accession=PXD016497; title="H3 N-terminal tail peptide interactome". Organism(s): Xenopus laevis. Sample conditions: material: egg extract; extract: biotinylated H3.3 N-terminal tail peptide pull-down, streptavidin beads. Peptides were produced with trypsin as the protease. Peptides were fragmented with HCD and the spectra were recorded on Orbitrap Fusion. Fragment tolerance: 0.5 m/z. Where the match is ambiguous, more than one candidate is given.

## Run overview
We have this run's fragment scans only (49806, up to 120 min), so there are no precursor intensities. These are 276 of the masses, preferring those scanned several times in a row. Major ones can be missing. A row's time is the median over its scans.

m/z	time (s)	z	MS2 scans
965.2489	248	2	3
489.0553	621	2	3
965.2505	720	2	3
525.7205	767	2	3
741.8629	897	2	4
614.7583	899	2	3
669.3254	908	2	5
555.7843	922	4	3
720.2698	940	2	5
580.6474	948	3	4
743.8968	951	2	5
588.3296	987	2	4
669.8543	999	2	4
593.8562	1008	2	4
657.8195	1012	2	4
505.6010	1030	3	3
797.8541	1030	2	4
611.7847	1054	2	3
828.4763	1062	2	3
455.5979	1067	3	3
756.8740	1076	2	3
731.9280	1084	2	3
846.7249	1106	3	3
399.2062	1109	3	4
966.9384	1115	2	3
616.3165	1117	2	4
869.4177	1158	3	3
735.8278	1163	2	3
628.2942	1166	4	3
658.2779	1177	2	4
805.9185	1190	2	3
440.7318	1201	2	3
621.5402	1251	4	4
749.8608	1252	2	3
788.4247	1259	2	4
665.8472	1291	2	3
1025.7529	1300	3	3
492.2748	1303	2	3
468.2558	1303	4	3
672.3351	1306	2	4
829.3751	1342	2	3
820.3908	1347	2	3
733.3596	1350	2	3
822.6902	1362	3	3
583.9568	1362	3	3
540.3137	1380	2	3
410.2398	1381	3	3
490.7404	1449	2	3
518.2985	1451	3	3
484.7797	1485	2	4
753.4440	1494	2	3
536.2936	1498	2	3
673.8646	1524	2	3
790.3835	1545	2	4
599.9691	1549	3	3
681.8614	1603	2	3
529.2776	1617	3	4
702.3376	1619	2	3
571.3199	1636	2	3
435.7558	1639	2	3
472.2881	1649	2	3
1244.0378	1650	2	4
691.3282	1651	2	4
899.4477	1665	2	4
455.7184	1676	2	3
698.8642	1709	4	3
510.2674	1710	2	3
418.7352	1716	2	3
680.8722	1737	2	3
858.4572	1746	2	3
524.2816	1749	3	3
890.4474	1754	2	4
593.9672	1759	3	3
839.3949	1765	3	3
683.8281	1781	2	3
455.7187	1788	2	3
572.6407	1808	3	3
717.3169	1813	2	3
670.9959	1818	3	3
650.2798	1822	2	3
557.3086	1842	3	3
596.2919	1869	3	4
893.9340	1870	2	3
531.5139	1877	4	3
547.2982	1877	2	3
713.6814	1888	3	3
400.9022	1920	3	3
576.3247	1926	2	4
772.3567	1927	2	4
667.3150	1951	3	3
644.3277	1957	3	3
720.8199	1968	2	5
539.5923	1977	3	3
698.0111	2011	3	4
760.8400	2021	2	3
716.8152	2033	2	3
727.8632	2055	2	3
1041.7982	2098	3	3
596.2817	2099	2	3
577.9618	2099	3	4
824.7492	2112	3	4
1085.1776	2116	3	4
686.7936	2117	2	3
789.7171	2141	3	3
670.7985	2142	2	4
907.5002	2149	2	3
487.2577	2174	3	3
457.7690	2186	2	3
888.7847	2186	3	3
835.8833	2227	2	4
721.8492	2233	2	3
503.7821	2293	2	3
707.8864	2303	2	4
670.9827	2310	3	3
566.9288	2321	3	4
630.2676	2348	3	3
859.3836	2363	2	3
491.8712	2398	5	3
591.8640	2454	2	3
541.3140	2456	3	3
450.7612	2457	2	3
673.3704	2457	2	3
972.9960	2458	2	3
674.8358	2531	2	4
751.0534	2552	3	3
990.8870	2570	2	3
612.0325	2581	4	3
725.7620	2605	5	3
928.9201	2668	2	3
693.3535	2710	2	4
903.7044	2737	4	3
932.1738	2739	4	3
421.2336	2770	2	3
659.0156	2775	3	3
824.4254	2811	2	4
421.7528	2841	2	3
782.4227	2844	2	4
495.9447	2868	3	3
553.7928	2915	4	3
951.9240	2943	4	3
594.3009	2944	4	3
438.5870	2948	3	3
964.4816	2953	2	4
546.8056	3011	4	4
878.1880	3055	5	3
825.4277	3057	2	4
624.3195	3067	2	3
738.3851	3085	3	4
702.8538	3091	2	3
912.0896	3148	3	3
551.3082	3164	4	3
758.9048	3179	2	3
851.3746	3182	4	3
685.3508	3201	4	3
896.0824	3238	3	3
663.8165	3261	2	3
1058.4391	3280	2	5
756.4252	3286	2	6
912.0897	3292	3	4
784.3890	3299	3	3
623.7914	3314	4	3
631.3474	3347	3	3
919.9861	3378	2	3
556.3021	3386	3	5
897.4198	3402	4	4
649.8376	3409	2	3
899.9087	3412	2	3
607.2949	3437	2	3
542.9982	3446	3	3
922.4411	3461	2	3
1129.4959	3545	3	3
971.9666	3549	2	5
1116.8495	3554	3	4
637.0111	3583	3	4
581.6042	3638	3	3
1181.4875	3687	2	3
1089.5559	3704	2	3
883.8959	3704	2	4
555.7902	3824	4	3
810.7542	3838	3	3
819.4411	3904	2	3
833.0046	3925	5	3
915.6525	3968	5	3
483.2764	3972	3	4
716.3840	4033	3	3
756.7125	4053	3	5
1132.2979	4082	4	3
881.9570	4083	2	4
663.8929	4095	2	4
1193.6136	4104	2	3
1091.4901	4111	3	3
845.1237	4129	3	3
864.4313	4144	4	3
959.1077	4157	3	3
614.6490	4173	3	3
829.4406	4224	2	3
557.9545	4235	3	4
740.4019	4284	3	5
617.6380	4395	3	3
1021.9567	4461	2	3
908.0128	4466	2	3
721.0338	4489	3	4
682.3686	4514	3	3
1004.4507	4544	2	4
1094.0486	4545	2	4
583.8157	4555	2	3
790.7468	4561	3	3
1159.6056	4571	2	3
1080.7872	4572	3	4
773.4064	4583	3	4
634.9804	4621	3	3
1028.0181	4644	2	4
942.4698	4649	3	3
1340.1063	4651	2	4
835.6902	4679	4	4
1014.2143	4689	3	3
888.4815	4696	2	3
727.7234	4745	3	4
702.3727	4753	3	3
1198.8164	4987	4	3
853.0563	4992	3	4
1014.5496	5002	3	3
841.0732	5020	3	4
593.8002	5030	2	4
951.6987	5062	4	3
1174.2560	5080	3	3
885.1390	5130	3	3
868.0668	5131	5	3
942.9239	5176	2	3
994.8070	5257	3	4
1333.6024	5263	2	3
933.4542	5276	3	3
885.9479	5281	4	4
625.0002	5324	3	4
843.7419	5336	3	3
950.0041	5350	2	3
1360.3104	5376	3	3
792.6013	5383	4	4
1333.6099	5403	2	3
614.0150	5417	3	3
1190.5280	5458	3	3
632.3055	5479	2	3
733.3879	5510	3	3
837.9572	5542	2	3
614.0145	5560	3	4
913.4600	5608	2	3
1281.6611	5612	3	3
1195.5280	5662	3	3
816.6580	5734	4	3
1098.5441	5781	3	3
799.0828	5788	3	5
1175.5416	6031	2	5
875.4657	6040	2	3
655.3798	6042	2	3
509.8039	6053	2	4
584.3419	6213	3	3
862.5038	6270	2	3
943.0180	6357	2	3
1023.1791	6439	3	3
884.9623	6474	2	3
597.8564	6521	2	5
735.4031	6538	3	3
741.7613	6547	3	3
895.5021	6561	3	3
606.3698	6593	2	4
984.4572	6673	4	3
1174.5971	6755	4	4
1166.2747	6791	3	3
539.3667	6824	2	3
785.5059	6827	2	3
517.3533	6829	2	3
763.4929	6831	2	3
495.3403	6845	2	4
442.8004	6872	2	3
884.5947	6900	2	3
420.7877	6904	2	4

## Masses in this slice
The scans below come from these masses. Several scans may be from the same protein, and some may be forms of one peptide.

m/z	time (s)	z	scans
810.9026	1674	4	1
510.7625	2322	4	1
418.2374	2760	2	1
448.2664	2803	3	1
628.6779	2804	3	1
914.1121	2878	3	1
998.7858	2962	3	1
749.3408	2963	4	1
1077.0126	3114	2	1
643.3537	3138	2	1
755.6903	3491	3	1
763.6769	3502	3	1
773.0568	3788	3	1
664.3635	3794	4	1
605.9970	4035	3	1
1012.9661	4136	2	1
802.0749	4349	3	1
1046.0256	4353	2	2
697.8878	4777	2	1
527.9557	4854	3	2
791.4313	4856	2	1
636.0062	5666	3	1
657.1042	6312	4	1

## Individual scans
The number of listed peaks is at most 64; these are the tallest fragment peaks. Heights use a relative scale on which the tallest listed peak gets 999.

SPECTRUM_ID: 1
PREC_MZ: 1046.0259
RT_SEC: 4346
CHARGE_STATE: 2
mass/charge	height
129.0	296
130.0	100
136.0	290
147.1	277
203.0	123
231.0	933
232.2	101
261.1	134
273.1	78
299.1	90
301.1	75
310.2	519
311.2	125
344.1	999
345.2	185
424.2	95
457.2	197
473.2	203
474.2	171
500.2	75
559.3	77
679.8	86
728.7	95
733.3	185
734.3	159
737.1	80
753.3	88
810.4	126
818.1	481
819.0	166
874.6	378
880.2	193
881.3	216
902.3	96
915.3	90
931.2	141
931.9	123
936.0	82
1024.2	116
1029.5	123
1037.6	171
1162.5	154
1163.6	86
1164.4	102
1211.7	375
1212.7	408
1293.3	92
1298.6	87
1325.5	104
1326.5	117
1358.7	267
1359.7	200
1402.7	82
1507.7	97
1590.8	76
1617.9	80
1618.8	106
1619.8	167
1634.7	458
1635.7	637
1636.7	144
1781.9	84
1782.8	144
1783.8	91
Possible sequences:
1. TELLPLSGREDFPYYYK [0.99]
From: Zona pellucida sperm-binding protein 4 (LOC108707913, A0A1L8HCZ2)
Annotation: 344.1: b3 | 231.0: b2 | 310.2: y2 | 818.1: y13^2 | 1634.7: y13 | 874.6: y14^2 | 1211.7: b11 | 129.0: y1-H2O | 136.0: imm Y | 147.1: y1 | 1358.7: b12 | 473.2: y3 | 1359.7: b12 isotope | 457.2: b4 | 733.3: y5 | 931.2: y15^2 | 203.0: a2 | 1618.8: b14 | 1781.9: b15 | 1590.8: a14

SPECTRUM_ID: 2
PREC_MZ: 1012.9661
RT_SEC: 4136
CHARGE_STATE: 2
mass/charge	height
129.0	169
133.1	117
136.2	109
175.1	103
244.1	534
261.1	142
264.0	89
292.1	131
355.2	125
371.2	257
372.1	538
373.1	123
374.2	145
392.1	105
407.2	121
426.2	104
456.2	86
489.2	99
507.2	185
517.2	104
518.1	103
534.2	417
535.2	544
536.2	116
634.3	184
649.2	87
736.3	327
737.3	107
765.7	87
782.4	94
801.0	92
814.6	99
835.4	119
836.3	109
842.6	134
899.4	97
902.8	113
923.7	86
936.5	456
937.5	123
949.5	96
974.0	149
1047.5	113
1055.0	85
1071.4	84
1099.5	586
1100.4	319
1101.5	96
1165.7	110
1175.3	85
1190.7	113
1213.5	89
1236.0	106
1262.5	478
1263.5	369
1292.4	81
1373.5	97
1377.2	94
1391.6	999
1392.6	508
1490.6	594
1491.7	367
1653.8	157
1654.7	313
Possible sequences:
1. DQQYVEYYTVSDYPVR [0.99]
From: Zona pellucida sperm-binding protein 4 (LOC108707913, A0A1L8HCZ2)
Annotation: 1391.6: y11 | 1490.6: y12 | 1099.5: y9 | 535.2: b4 | 372.1: b3 | 244.1: b2 | 1392.6: y11 isotope | 1262.5: y10 | 936.5: y8 | 534.2: y4 | 1263.5: y10 isotope | 736.3: y6 | 1100.4: y9 isotope | 1654.7: b13 | 371.2: y3 | 507.2: a4 | 634.3: b5 | 1653.8: y13 | 355.2: b3-NH3 | 373.1: b3 isotope | 937.5: y8 isotope | 835.4: y7 | 536.2: b4 isotope | 136.2: imm Y | 737.3: y6 isotope | 517.2: y4-NH3 or b4-H2O | 175.1: y1 | 1373.5: y11-H2O | 649.2: y5 | 1071.4: b8-H2O

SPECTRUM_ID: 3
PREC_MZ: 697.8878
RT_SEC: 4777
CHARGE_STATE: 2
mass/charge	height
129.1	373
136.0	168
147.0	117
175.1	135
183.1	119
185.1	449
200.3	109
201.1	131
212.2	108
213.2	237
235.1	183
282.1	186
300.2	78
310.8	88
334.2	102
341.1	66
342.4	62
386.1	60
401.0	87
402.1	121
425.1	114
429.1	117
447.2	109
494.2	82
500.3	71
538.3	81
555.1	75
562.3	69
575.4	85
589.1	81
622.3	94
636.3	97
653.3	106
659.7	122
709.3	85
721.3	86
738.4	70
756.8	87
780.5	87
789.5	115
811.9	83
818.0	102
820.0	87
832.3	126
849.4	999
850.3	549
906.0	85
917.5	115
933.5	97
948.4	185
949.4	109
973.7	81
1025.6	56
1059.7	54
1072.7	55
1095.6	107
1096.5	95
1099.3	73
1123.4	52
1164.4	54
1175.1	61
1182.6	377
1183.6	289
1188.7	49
Possible sequences:
1. VISFVPVDSLYR [0.99]
From: Tyrosine-protein kinase BAZ1B (baz1b, A8DZJ1)
Annotation: 849.4: y7 | 850.3: y7 isotope | 185.1: a2 | 1182.6: y10 | 1183.6: y10 isotope | 213.2: b2 | 282.1: b3-H2O | 948.4: y8 | 136.0: imm Y | 175.1: y1 | 832.3: y7-NH3 | 429.1: b4-H2O | 425.1: y7^2 | 447.2: b4 | 949.4: y8 isotope | 1095.6: y9 | 653.3: y5 | 636.3: y5-NH3 | 538.3: y4 | 300.2: b3 | 1164.4: y10-H2O

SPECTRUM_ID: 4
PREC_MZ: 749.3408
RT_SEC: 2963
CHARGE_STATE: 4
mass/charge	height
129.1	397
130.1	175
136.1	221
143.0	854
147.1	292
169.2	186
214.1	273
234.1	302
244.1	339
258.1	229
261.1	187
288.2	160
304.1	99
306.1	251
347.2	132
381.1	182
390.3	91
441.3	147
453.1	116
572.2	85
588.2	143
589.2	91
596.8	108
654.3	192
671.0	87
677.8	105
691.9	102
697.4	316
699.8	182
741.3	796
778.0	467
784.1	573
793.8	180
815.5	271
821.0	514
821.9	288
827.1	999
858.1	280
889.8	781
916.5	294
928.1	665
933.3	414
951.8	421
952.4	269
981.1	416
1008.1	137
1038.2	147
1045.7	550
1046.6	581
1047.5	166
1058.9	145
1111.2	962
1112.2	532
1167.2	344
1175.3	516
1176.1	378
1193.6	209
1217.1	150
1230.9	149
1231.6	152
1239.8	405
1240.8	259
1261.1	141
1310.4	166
Possible sequences:
1. AAADGMEQMEMDESRGGTGLRQYYLSK [0.99]
From: 26S proteasome regulatory subunit 8 (psmc5.S, Q6AZU7)
Annotation: 827.1: b15^2 or y21^3 | 1111.2: y19^2 | 143.0: b2 | 741.3: y19^3 | 928.1: y24^3 | 784.1: y20^3 | 1045.7: y18^2 | 1175.3: y20^2 | 951.8: y25^3 | 981.1: y17^2 | 1239.8: y21^2 | 129.1: y1-H2O | 697.4: y18^3 | 234.1: y2 | 147.1: y1 | 858.1: y15^2 | 214.1: b3 | 136.1: imm Y | 654.3: y17^3 | 793.8: y14^2 | 347.2: y3

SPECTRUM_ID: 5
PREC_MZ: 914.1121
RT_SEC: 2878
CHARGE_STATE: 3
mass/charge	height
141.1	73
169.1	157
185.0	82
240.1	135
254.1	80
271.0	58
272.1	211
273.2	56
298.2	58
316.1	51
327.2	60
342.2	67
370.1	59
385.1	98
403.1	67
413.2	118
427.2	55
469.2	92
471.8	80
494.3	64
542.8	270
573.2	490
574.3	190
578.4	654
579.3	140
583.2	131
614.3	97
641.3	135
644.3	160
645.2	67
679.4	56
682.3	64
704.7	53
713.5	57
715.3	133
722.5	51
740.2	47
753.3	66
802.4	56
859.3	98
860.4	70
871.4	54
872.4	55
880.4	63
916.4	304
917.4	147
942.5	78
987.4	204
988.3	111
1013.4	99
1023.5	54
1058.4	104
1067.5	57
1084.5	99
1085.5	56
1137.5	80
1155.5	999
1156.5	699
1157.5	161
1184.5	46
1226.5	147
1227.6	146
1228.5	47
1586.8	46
Possible sequences:
1. LASMPSGGAVAAAASGGSAAPAAGGSAAPAEEK [0.99]
From: Large ribosomal subunit protein P2 (rplp2.L, Q0IHG1)
Annotation: 1155.5: y13 or b14 | 578.4: y13^2 or b14^2 | 573.2: y5 | 916.4: y10 | 542.8: b13^2 | 272.1: b3 | 987.4: y11 | 574.3: y5 isotope | 644.3: y6 or b7 | 917.4: y10 isotope | 1226.5: y14 | 641.3: b16-H2O^2 | 715.3: y7 | 988.3: y11 isotope | 1058.4: y12 | 1013.4: b12 or b26^2 | 1084.5: b13 | 859.3: y9 | 385.1: b4-H2O | 185.0: b2 | 254.1: b3-H2O | 1137.5: b14-H2O or y13-H2O | 471.8: b11^2 | 942.5: b11 | 860.4: y9 isotope | 403.1: b4 | 494.3: y11^2 | 713.5: b18-H2O^2 | 1067.5: b13-NH3 | 1085.5: b13 isotope | 802.4: y8 | 871.4: b10 | 722.5: b18^2

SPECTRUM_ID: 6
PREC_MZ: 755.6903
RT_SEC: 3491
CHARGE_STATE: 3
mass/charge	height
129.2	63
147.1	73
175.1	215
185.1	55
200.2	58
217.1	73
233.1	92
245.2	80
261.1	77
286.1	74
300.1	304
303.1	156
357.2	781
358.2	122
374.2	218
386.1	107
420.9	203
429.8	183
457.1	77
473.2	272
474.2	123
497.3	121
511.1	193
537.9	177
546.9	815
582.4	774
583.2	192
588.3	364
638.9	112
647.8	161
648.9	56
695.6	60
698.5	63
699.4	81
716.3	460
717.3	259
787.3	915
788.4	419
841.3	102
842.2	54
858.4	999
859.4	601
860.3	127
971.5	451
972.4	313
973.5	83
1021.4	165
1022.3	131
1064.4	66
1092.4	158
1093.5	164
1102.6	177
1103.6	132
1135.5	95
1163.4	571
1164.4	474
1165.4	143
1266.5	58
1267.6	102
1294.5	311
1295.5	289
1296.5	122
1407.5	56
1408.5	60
Possible sequences:
1. ADRDESSPYAAMLAAQDVAQR [0.99]
From: Small ribosomal subunit protein uS11 (rps14.L, A0A8J0UNT7)
Annotation: 858.4: y8 | 787.3: y7 | 546.9: b10^2 | 357.2: y3-NH3 | 582.4: b11^2 | 859.4: y8 isotope | 1163.4: b11 | 1164.4: b11 isotope | 716.3: y6 | 971.5: y9 | 788.4: y7 isotope | 588.3: y5 | 972.4: y9 isotope | 1294.5: b12 | 1295.5: b12 isotope | 473.2: y4 | 717.3: y6 isotope | 374.2: y3 | 175.1: y1 | 511.1: b9^2 | 429.8: b8^2 or y8^2 | 1102.6: y10 | 537.9: b10-H2O^2 | 1021.4: b9 | 647.8: b12^2 | 1092.4: b10 | 303.1: y2 | 1103.6: y10 isotope | 1022.3: b9 isotope | 358.2: y3-NH3 isotope | 638.9: b12-H2O^2 | 841.3: b8-NH3 or y8-NH3 | 699.4: y6-NH3 | 286.1: y2-NH3 | 1064.4: a10 | 1266.5: a12

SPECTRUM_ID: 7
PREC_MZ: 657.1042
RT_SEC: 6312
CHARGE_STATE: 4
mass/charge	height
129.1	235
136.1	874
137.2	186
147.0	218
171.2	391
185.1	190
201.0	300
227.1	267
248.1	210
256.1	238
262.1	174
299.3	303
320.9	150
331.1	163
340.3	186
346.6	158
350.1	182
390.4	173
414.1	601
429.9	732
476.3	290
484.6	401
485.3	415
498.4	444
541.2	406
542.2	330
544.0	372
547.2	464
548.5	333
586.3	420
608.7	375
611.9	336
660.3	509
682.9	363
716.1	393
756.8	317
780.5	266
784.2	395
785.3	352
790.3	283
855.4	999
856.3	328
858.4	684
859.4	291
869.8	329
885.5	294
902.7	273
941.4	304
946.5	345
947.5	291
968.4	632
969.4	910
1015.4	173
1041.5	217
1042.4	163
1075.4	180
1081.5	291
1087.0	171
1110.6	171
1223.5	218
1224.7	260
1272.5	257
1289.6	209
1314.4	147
Possible sequences:
1. MRYVAAYLLAALGGTESPTIADLTK [0.99]
From: Large ribosomal subunit protein P2 (rplp2.L, Q0IHG1)
Annotation: 855.4: b7 | 136.1: imm Y | 429.9: y8^2 | 858.4: y8 | 968.4: b8 | 660.3: y6 | 547.2: y5 | 541.2: b9^2 | 856.3: b7 isotope | 859.4: y8 isotope | 1081.5: b9 | 476.3: y4 | 129.1: y1-H2O | 1223.5: b11 | 147.0: y1 | 248.1: y2 | 1289.6: y13 | 1075.4: b21^2 | 331.1: y6^2 | 346.6: b6^2

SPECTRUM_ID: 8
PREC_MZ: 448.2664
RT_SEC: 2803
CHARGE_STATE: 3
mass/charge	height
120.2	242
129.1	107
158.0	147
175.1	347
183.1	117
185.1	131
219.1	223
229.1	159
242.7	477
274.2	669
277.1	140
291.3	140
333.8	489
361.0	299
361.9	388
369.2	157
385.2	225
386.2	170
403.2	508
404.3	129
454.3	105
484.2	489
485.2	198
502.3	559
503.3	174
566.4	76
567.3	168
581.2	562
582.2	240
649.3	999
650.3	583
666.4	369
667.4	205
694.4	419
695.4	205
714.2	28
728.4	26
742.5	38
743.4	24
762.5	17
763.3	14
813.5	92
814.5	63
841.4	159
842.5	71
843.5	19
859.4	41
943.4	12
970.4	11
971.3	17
Possible sequences:
1. VLRDPIFVEVR [0.99]
From: Zona pellucida sperm-binding protein 4 (LOC108707913, A0A1L8HCZ2)
Annotation: 649.3: y5 | 274.2: y2 | 581.2: b5 | 502.3: y4 | 403.2: y3 | 484.2: b4 | 242.7: b4^2 | 694.4: b6 | 175.1: y1 | 120.2: imm F | 582.2: b5 isotope | 385.2: y3-H2O | 695.4: b6 isotope | 503.3: y4 isotope | 841.4: b7 | 369.2: b3 | 158.0: y1-NH3 | 291.3: b5^2 | 185.1: a2 or b3^2 | 404.3: y3 isotope | 842.5: b7 isotope | 859.4: y7 | 762.5: y6

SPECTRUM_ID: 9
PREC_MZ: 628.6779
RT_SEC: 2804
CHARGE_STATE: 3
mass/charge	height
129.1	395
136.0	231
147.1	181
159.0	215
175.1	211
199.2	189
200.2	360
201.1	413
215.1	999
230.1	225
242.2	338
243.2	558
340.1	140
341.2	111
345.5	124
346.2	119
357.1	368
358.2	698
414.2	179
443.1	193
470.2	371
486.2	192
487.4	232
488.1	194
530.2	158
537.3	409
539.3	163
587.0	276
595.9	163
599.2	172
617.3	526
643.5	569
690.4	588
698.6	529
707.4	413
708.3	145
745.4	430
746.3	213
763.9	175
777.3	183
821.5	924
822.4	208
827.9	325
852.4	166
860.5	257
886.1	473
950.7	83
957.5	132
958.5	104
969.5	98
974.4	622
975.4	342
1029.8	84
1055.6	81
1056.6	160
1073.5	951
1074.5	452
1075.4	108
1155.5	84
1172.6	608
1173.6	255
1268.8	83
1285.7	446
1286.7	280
Possible sequences:
1. IEDLQLVVNDKSQNLR [0.99]
From: 26S proteasome regulatory subunit 8 (psmc5.S, Q6AZU7)
Annotation: 215.1: a2 | 1073.5: y9 | 821.5: y14^2 | 358.2: b3 | 974.4: y8 | 1172.6: y10 | 643.5: y11^2 | 243.2: b2 | 617.3: y5 | 886.1: y15^2 | 1074.5: y9 isotope | 1285.7: y11 | 745.4: y6 | 707.4: y12^2 | 537.3: y9^2 | 975.4: y8 isotope | 1286.7: y11 isotope | 587.0: y10^2 | 860.5: y7 | 1173.6: y10 isotope | 746.3: y6 isotope | 175.1: y1 | 763.9: y13^2 | 530.2: y4 | 340.1: b3-H2O | 957.5: y8-NH3

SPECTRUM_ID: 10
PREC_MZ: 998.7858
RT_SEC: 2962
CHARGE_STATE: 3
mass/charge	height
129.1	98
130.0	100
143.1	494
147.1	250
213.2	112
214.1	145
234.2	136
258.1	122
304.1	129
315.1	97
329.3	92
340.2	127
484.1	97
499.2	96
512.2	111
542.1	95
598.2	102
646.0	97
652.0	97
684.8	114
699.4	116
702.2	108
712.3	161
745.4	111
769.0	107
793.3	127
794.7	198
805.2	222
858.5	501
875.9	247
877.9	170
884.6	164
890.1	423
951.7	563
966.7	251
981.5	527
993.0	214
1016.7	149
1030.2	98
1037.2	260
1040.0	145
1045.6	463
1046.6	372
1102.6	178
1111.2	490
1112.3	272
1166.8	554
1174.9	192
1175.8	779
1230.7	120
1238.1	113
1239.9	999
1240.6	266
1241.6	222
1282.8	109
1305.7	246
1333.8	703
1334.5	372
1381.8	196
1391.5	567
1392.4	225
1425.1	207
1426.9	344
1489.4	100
Same neutral mass as scan 4, in a different charge state and at about the same time. The peaks in common include scan 4's y1, y2, y14^2, y18^2, y19^2, y20^2, y21^2 and y25^3.
Possible sequences:
1. AAADGMEQMEMDESRGGTGLRQYYLSK [0.90]
From: 26S proteasome regulatory subunit 8 (psmc5.S, Q6AZU7)
Annotation: 1239.9: y21^2 | 1333.8: y23^2 | 1391.5: y24^2 | 951.7: y25^3 | 143.1: b2 | 1111.2: y19^2 | 1045.6: y18^2 | 1426.9: y25^2 | 147.1: y1 | 993.0: p-H2O^3 | 1174.9: y20^2 | 214.1: b3 | 234.2: y2 | 793.3: y14^2 | 1230.7: y21-H2O^2 | 130.0: y1-NH3 | 129.1: y1-H2O | 499.2: b6-H2O | 329.3: b4 or y3-H2O

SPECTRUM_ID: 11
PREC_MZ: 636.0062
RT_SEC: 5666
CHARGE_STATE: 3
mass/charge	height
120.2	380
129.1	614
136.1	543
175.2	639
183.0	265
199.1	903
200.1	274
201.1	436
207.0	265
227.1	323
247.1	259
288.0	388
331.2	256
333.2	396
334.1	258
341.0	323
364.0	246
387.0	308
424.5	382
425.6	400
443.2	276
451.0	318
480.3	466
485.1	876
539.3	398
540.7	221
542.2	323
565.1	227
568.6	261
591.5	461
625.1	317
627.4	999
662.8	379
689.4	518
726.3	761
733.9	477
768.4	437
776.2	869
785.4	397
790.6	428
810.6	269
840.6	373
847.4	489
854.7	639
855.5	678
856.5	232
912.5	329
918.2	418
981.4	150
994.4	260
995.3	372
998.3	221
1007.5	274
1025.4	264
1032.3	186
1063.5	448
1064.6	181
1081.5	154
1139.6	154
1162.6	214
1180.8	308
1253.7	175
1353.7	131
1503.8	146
Possible sequences:
1. IISSDHDLLSVVFFGTR [0.99]
From: DNA helicase (xrcc6.L, Q6AZR6)
Annotation: 627.4: y5 | 199.1: a2 | 726.3: y6 | 175.2: y1 | 480.3: y4 | 768.4: b7 | 333.2: y3 | 120.2: imm F | 840.6: y15^2 | 912.5: y8 | 227.1: b2 | 1180.8: b11 | 364.0: y6^2 | 1162.6: b11-H2O | 1253.7: y11 | 1081.5: b10

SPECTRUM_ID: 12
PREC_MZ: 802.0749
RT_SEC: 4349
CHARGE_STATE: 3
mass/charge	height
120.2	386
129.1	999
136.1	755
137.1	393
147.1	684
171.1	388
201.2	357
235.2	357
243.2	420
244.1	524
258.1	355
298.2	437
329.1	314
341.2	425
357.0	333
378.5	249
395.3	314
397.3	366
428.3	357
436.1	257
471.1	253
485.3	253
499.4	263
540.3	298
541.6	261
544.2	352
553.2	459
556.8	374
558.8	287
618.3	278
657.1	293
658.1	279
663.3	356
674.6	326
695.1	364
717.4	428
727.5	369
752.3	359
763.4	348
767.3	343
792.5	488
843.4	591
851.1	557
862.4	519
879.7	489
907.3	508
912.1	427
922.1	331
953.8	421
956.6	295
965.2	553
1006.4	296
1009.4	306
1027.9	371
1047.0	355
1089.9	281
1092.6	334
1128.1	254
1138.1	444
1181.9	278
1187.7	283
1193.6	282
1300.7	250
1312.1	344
Possible sequences:
1. EAGVDCLTLGQYM[Oxidation]QPTKRHLK [0.99]
From: Lipoyl synthase, mitochondrial (lias, Q6GQ48)
Annotation: 129.1: y1-H2O | 136.1: imm Y | 147.1: y1 | 862.4: b16^2 | 879.7: y7 | 553.2: y4 | 1138.1: y20^2 | 397.3: y3 | 752.3: y12^2 | 201.2: b2 | 258.1: b3 | 544.2: b11^2 | 763.4: b14^2 | 471.1: b10-H2O^2 | 1300.7: y10-NH3

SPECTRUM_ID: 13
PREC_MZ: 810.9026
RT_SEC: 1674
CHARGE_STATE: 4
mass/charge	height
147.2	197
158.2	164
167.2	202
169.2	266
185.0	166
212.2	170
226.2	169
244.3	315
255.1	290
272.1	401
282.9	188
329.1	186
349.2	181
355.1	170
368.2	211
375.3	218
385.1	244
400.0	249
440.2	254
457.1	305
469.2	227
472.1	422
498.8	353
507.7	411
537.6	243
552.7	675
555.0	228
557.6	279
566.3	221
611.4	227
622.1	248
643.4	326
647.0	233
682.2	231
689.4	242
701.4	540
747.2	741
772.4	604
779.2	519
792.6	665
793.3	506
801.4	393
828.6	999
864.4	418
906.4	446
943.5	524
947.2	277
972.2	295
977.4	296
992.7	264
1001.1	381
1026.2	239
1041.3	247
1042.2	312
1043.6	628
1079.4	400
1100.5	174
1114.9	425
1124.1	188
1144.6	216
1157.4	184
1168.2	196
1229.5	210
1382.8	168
Against scan 5, the neutral mass is about 500.27 Da heavier. The peaks in common include that scan's b2 and b3. Moved by the same mass, divided by the ion's charge: that scan's b13^2 to 793.3 (b20^2 here).
Possible sequences:
1. LASMPSGGAVAAAASGGSAAPAAGGSAAPAEEKKDEK [0.90]
From: Large ribosomal subunit protein P2 (rplp2.L, Q0IHG1)
Annotation: 828.6: y17^2 | 1043.6: y23^2 | 772.4: b9 | 701.4: b8 | 793.3: b20^2 | 1114.9: y25^2 | 272.1: b3 | 1079.4: y24^2 | 244.3: a3 | 385.1: b4-H2O | 537.6: y9^2 | 1144.6: y10 | 167.2: b2-H2O | 147.2: y1 | 1124.1: b29-H2O^2 | 185.0: b2

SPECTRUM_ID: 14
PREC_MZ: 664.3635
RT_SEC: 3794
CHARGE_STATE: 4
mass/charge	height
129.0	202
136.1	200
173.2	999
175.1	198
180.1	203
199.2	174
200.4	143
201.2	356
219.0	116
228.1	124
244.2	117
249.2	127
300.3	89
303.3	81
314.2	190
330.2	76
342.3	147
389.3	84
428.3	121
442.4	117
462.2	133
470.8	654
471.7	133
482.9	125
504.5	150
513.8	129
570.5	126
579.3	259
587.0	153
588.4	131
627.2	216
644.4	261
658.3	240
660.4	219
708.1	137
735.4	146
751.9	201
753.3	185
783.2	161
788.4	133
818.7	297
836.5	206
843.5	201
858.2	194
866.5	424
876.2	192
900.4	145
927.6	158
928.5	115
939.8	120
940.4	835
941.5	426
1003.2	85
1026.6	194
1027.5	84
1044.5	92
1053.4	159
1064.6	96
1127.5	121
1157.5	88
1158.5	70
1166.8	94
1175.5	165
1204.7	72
Possible sequences:
1. SLEAARGNGTSMISLIIPPKDQISR [0.99]
From: Eukaryotic peptide chain release factor subunit 1 (etf1, P35615)
Annotation: 173.2: a2 | 940.4: y8 | 470.8: y8^2 | 941.5: y8 isotope | 201.2: b2 | 579.3: b12-H2O^2 | 843.5: y7 | 175.1: y1 | 1026.6: b11-H2O | 858.2: b17^2 | 1175.5: b12 | 1053.4: y9 | 900.4: y16^2 | 588.4: b12^2 | 1127.5: y21^2 | 244.2: y2-H2O | 1166.8: y10 | 1044.5: b11 | 1027.5: b11-H2O isotope | 330.2: b3

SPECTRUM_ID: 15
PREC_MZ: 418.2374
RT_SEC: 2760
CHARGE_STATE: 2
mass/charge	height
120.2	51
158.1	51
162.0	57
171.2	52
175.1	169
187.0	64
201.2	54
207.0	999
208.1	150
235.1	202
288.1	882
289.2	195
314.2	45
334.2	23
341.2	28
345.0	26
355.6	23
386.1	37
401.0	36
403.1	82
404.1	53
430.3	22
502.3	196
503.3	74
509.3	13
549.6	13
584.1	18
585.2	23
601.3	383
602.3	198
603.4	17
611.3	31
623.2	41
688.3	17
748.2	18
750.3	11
Possible sequences:
1. SFVVDLR [0.99]
From: Pre-mRNA-processing factor 40 homolog A (prpf40a.S, A0A974H183)
Annotation: 207.0: a2 | 288.1: y2 | 601.3: y5 | 235.1: b2 | 602.3: y5 isotope | 502.3: y4 | 175.1: y1 | 403.1: y3 | 503.3: y4 isotope | 158.1: y1-NH3 | 386.1: y3-NH3 | 334.2: b3

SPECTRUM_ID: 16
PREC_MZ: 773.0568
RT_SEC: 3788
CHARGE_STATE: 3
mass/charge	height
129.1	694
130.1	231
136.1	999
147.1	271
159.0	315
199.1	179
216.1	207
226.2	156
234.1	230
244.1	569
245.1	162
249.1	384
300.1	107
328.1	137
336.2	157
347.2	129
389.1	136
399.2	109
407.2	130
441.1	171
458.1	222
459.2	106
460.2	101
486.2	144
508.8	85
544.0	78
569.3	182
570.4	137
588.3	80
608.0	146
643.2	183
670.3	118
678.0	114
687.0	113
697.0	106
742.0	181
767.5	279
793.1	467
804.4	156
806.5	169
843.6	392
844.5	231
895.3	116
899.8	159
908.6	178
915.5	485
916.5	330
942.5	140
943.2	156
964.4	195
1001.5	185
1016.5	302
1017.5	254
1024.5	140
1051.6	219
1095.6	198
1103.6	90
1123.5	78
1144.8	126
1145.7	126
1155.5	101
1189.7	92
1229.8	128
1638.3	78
Possible sequences:
1. QSTWETPDDLKTPTEQLLSK [0.99]
From: Pre-mRNA-processing factor 40 homolog A (prpf40a.S, A0A974H183)
Annotation: 129.1: y1-H2O | 915.5: y8 | 793.1: y14^2 | 843.6: y15^2 | 916.5: y8 isotope | 159.0: imm W | 1016.5: y9 | 147.1: y1 | 234.1: y2 | 458.1: y8^2 or y12^3 | 1051.6: y18^2 | 216.1: b2 | 199.1: b2-NH3 | 486.2: b4-NH3 | 347.2: y3 | 678.0: y12-H2O^2 | 687.0: y12^2 | 300.1: b3-NH3 | 460.2: y4 | 508.8: y9^2 | 588.3: y5

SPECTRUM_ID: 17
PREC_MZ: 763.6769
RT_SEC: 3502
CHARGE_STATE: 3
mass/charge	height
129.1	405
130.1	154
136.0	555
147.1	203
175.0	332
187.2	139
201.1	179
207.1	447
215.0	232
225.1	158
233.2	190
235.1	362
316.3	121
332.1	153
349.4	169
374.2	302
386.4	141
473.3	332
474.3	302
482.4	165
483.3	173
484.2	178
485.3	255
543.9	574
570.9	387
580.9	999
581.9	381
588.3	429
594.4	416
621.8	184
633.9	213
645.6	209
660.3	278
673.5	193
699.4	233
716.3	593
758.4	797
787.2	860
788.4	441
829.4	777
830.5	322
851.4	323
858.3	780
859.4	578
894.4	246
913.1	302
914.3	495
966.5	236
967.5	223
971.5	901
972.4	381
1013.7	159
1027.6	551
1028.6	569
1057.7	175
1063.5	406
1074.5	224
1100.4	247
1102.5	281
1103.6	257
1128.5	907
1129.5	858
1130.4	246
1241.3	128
Against scan 6, this peptide measures about 23.96 Da heavier. The peaks in common include that scan's y1, y3, y4, y5, y6, y8, y9 and y10. Shifted by that mass, divided by the ion's charge: scan 6's b11^2 to 594.4.
Possible sequences:
1. ADRDESSPYAAMLAAQDVAQR with an aluminium ion in place of three protons (+23.958 Da) (unlocalised) [0.90]
From: Small ribosomal subunit protein uS11 (rps14.L, A0A8J0UNT7)
Annotation: 971.5: y9 | 787.2: b15^2 or y7 | 858.3: y8 | 716.3: y6 | 136.0: imm Y | 588.3: y5 | 594.4: b11^2 | 972.4: y9 isotope | 473.3: y4 | 175.0: y1 | 851.4: b16^2 | 374.2: y3 | 1102.5: y10 | 1100.4: y20-H2O^2 | 699.4: y6-NH3 | 1057.7: b20^2

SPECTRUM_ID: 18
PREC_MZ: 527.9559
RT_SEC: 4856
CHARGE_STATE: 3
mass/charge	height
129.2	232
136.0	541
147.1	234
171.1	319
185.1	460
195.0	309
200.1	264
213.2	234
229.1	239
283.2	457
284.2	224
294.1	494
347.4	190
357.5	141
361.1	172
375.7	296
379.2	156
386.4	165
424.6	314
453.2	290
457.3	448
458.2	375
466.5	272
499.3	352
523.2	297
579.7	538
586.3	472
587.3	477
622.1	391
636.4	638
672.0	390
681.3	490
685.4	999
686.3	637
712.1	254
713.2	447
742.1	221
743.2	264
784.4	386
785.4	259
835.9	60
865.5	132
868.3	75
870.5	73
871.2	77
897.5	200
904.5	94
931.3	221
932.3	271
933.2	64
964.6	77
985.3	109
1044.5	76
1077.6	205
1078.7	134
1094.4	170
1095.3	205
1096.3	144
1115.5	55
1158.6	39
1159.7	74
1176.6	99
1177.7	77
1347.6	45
Possible sequences:
1. KQELVDALVEYFK [0.99]
From: DNA helicase (xrcc6.L, Q6AZR6)
Annotation: 685.4: y5 | 136.0: imm Y | 294.1: y2 | 586.3: y4 | 457.3: y3 | 713.2: b6 | 784.4: b7 | 499.3: b4 | 229.1: a2 or y3^2 | 147.1: y1 | 129.2: b2^2 or y1-H2O | 897.5: b8 | 357.5: b6^2

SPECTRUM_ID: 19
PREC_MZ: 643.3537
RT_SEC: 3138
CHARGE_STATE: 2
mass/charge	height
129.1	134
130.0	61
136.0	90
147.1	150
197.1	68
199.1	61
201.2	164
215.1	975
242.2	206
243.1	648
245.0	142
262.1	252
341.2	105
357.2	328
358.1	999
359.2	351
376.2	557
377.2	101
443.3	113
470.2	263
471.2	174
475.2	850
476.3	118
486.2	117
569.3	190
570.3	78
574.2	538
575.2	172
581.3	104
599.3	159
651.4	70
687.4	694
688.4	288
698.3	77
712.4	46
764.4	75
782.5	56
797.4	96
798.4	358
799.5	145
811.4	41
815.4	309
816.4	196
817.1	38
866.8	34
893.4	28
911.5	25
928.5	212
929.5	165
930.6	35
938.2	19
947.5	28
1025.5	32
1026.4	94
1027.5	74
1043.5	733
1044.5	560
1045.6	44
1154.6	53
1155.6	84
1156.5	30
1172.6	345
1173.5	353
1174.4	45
Compared with scan 9, the neutral mass is about 598.32 Da lighter. Shared peaks include scan 9's b2 and b3. Shifted by that mass: that scan's y6 to 147.1 (y1 here), y7 to 262.1 (y2 here), y8 to 376.2 (y3 here), y9 to 475.2 (y4 here), y10 to 574.2 (y5 here).
Possible sequences:
1. IEDLQLVVNDK [0.99]
From: 26S proteasome regulatory subunit 8 (psmc5.S, Q6AZU7)
Annotation: 358.1: b3 | 215.1: a2 | 475.2: y4 | 1043.5: y9 | 687.4: y6 | 243.1: b2 | 1044.5: y9 isotope | 376.2: y3 | 574.2: y5 | 798.4: y7-NH3 | 359.2: b3 isotope | 1172.6: y10 | 815.4: y7 | 688.4: y6 isotope | 262.1: y2 | 928.5: y8 | 816.4: y7 isotope | 471.2: b4 | 575.2: y5 isotope | 599.3: b5 | 147.1: y1 | 799.5: y7-NH3 isotope | 245.0: y2-NH3 | 129.1: y1-H2O | 476.3: y4 isotope | 443.3: a4 | 581.3: b5-H2O | 377.2: y3 isotope | 797.4: y7-H2O | 1026.4: y9-NH3 | 1155.6: y10-NH3 | 1027.5: y9-NH3 isotope | 1154.6: y10-H2O | 712.4: b6 | 811.4: b7 | 1025.5: y9-H2O | 1156.5: y10-NH3 isotope | 893.4: b8-NH3 | 911.5: y8-NH3

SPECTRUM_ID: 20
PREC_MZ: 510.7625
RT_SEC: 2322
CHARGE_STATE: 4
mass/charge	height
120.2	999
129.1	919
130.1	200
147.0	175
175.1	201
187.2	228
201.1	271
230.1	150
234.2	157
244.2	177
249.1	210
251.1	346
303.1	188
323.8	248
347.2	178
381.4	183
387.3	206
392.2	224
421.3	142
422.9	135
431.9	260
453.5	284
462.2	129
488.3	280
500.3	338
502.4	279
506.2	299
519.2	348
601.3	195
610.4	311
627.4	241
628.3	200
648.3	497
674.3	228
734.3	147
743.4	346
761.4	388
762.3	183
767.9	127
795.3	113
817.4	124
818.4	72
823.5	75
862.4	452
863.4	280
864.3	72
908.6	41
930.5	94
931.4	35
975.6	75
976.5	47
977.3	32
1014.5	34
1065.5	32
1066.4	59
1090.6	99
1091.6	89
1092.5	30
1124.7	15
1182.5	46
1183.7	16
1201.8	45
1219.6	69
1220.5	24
Possible sequences:
1. FTKEPAFEDITLESERK [0.99]
From: Pre-mRNA-processing factor 40 homolog A (prpf40a.S, A0A974H183)
Annotation: 120.2: imm F | 129.1: y1-H2O | 648.3: y5 | 862.4: y7 | 761.4: y6 | 519.2: y4 | 610.4: y10^2 | 506.2: b4 | 863.4: y7 isotope | 488.3: y8^2 or b4-H2O | 431.9: y7^2 | 674.3: b6 | 249.1: b2 | 601.3: y10-H2O^2 | 303.1: y2 | 762.3: y6 isotope | 381.4: y6^2 | 147.0: y1 | 767.9: y13^2 | 1090.6: y9 | 823.5: y14-H2O^2 | 975.6: y8 | 1219.6: y10 | 976.5: y8 isotope | 1065.5: b9 | 1220.5: y10 isotope

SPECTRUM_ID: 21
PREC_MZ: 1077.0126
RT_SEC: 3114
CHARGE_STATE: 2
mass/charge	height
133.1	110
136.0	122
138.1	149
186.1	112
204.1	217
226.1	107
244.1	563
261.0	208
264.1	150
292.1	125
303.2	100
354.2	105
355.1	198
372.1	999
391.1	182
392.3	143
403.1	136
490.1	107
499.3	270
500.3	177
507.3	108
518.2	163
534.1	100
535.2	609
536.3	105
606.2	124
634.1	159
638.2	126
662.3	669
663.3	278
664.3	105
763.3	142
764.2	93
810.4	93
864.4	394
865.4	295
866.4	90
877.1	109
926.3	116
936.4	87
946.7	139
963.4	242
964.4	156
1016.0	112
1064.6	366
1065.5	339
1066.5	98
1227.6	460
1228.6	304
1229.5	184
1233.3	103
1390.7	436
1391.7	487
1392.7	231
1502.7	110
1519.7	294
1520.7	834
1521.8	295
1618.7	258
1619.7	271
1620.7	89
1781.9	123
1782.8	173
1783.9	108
Compared with scan 2, this peptide measures about 128.09 Da heavier. Shared peaks include that scan's b2, b3, b4 and b5. Moved by the same mass: that scan's y1 to 303.2 (y2 here), y3 to 499.3 (y4 here), y4 to 662.3 (y5 here), y6 to 864.4 (y7 here), y7 to 963.4 (y8 here).
Possible sequences:
1. DQQYVEYYTVSDYPVRK [0.99]
From: Zona pellucida sperm-binding protein 4 (LOC108707913, A0A1L8HCZ2)
Annotation: 372.1: b3 | 662.3: y5 | 535.2: b4 | 244.1: b2 | 1227.6: y10 | 1390.7: y11 | 864.4: y7 | 1064.6: y9 | 1228.6: y10 isotope | 1519.7: y12 | 663.3: y5 isotope | 1619.7: y13 isotope | 499.3: y4 | 1618.7: y13 | 963.4: y8 | 355.1: b3-NH3 | 518.2: b4-NH3 | 634.1: b5 | 964.4: y8 isotope | 763.3: b6 | 606.2: a5 | 1781.9: y14 | 136.0: imm Y | 926.3: b7 | 1502.7: y12-NH3 | 507.3: a4 | 226.1: b2-H2O | 536.3: b4 isotope | 303.2: y2

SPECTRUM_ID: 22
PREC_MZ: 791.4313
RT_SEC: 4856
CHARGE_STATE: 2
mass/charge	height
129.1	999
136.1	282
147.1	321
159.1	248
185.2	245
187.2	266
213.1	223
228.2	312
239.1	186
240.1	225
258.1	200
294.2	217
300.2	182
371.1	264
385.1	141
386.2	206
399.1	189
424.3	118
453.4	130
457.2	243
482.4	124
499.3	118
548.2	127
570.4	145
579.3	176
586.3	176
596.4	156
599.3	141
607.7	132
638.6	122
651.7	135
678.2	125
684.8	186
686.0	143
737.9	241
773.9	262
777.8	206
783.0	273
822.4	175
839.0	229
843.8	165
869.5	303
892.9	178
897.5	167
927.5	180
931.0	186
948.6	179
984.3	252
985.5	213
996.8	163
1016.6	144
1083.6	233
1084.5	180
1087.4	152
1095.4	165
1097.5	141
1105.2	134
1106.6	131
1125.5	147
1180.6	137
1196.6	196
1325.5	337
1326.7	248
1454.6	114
Same neutral mass as scan 18, in a different charge state and at about the same time. The peaks in common include scan 18's b4, b8, y1, y2, y3 and y4.
Possible sequences:
1. KQELVDALVEYFK [0.99]
From: DNA helicase (xrcc6.L, Q6AZR6)
Annotation: 129.1: y1-H2O | 1325.5: y11 | 147.1: y1 | 869.5: y7 | 136.1: imm Y | 1326.7: y11 isotope | 457.2: y3 | 1083.6: y9 | 240.1: b2-NH3 | 294.2: y2 | 386.2: b3 | 1196.6: y10 | 239.1: b2-H2O | 1084.5: y9 isotope | 586.3: y4 | 897.5: b8 | 1125.5: b10 | 570.4: a5 | 499.3: b4

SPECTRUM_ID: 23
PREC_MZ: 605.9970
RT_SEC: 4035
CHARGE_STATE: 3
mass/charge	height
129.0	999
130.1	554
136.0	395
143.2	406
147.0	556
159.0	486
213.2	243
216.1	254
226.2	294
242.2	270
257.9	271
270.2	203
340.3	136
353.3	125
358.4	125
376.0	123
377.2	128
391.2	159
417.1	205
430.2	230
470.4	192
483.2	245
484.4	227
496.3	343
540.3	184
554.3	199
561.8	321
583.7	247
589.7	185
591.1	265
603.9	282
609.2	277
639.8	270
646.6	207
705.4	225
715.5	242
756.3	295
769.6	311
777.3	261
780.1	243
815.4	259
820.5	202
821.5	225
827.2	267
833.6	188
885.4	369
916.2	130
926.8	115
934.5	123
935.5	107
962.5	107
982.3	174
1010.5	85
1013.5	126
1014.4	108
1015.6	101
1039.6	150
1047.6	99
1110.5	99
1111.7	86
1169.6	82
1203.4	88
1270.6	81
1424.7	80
Possible sequences:
1. WAKPKELEELEAMIK via the M+1 peak [0.99]
From: Pre-mRNA-processing factor 40 homolog A (prpf40a.S, A0A974H183)
Annotation: 129.0: y1-H2O | 147.0: y1 | 159.0: imm W | 603.9: b10-H2O^2 | 257.9: b2 | 242.2: b4^2 or y2-H2O | 591.1: y5 | 815.4: y14^2 or y7-H2O | 483.2: b4 | 715.5: y12^2 | 417.1: y7^2 | 982.3: b8 | 391.2: y3 | 962.5: y8 | 1424.7: b12

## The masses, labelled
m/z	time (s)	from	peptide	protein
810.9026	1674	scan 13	LASMPSGGAVAAAASGGSAAPAAGGSAAPAEEKKDEK	rplp2.L
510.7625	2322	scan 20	FTKEPAFEDITLESERK	prpf40a.S
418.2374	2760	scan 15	SFVVDLR	prpf40a.S
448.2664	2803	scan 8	VLRDPIFVEVR	Zona pellucida sperm-binding protein 4 (A0A1L8HCZ2)
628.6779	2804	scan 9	IEDLQLVVNDKSQNLR	psmc5.S
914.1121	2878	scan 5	LASMPSGGAVAAAASGGSAAPAAGGSAAPAEEK	rplp2.L
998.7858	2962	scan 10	AAADGMEQMEMDESRGGTGLRQYYLSK	psmc5.S
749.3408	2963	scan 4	AAADGMEQMEMDESRGGTGLRQYYLSK	psmc5.S
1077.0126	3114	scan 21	DQQYVEYYTVSDYPVRK	Zona pellucida sperm-binding protein 4 (A0A1L8HCZ2)
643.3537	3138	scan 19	IEDLQLVVNDK	psmc5.S
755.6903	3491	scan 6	ADRDESSPYAAMLAAQDVAQR	rps14.L
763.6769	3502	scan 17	ADRDESSPYAAMLAAQDVAQR plus an aluminium ion in place of three protons (+23.958 Da), site not determined	rps14.L
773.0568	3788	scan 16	QSTWETPDDLKTPTEQLLSK	prpf40a.S
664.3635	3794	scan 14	SLEAARGNGTSMISLIIPPKDQISR	etf1
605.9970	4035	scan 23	WAKPKELEELEAMIK via the M+1 peak	prpf40a.S
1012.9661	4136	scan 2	DQQYVEYYTVSDYPVR	Zona pellucida sperm-binding protein 4 (A0A1L8HCZ2)
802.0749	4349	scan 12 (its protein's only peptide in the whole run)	EAGVDCLTLGQYM[Oxidation]QPTKRHLK	lias (rests on one peptide)
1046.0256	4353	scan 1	TELLPLSGREDFPYYYK	Zona pellucida sperm-binding protein 4 (A0A1L8HCZ2)
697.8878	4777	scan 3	VISFVPVDSLYR	baz1b
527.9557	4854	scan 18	KQELVDALVEYFK	xrcc6.L
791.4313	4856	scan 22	KQELVDALVEYFK	xrcc6.L
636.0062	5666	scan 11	IISSDHDLLSVVFFGTR	xrcc6.L
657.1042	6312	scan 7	MRYVAAYLLAALGGTESPTIADLTK	rplp2.L

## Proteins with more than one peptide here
- Scans 1, 2, 8 and 21: 4 peptides of Zona pellucida sperm-binding protein 4 (LOC108707913, A0A1L8HCZ2). These scans cover residues 353-380 and 426-442 of its 567 residues.
- Scans 4, 9, 10 and 19: 3 peptides of 26S proteasome regulatory subunit 8 (psmc5.S, Q6AZU7). These scans cover residues 9-51 of its 414 residues.
- Scans 5, 7 and 13: 3 peptides of Large ribosomal subunit protein P2 (rplp2.L, Q0IHG1). These scans cover residues 1-25 and 62-98 of its 115 residues.
- Scans 11, 18 and 22: 2 peptides of DNA helicase (xrcc6.L, Q6AZR6). These scans cover residues 73-89 and 597-609 of its 611 residues.
- Scans 15, 16, 20 and 23: 4 peptides of Pre-mRNA-processing factor 40 homolog A (prpf40a.S, A0A974H183). These scans cover residues 160-179, 204-218, 625-631 and 712-728 of its 907 residues.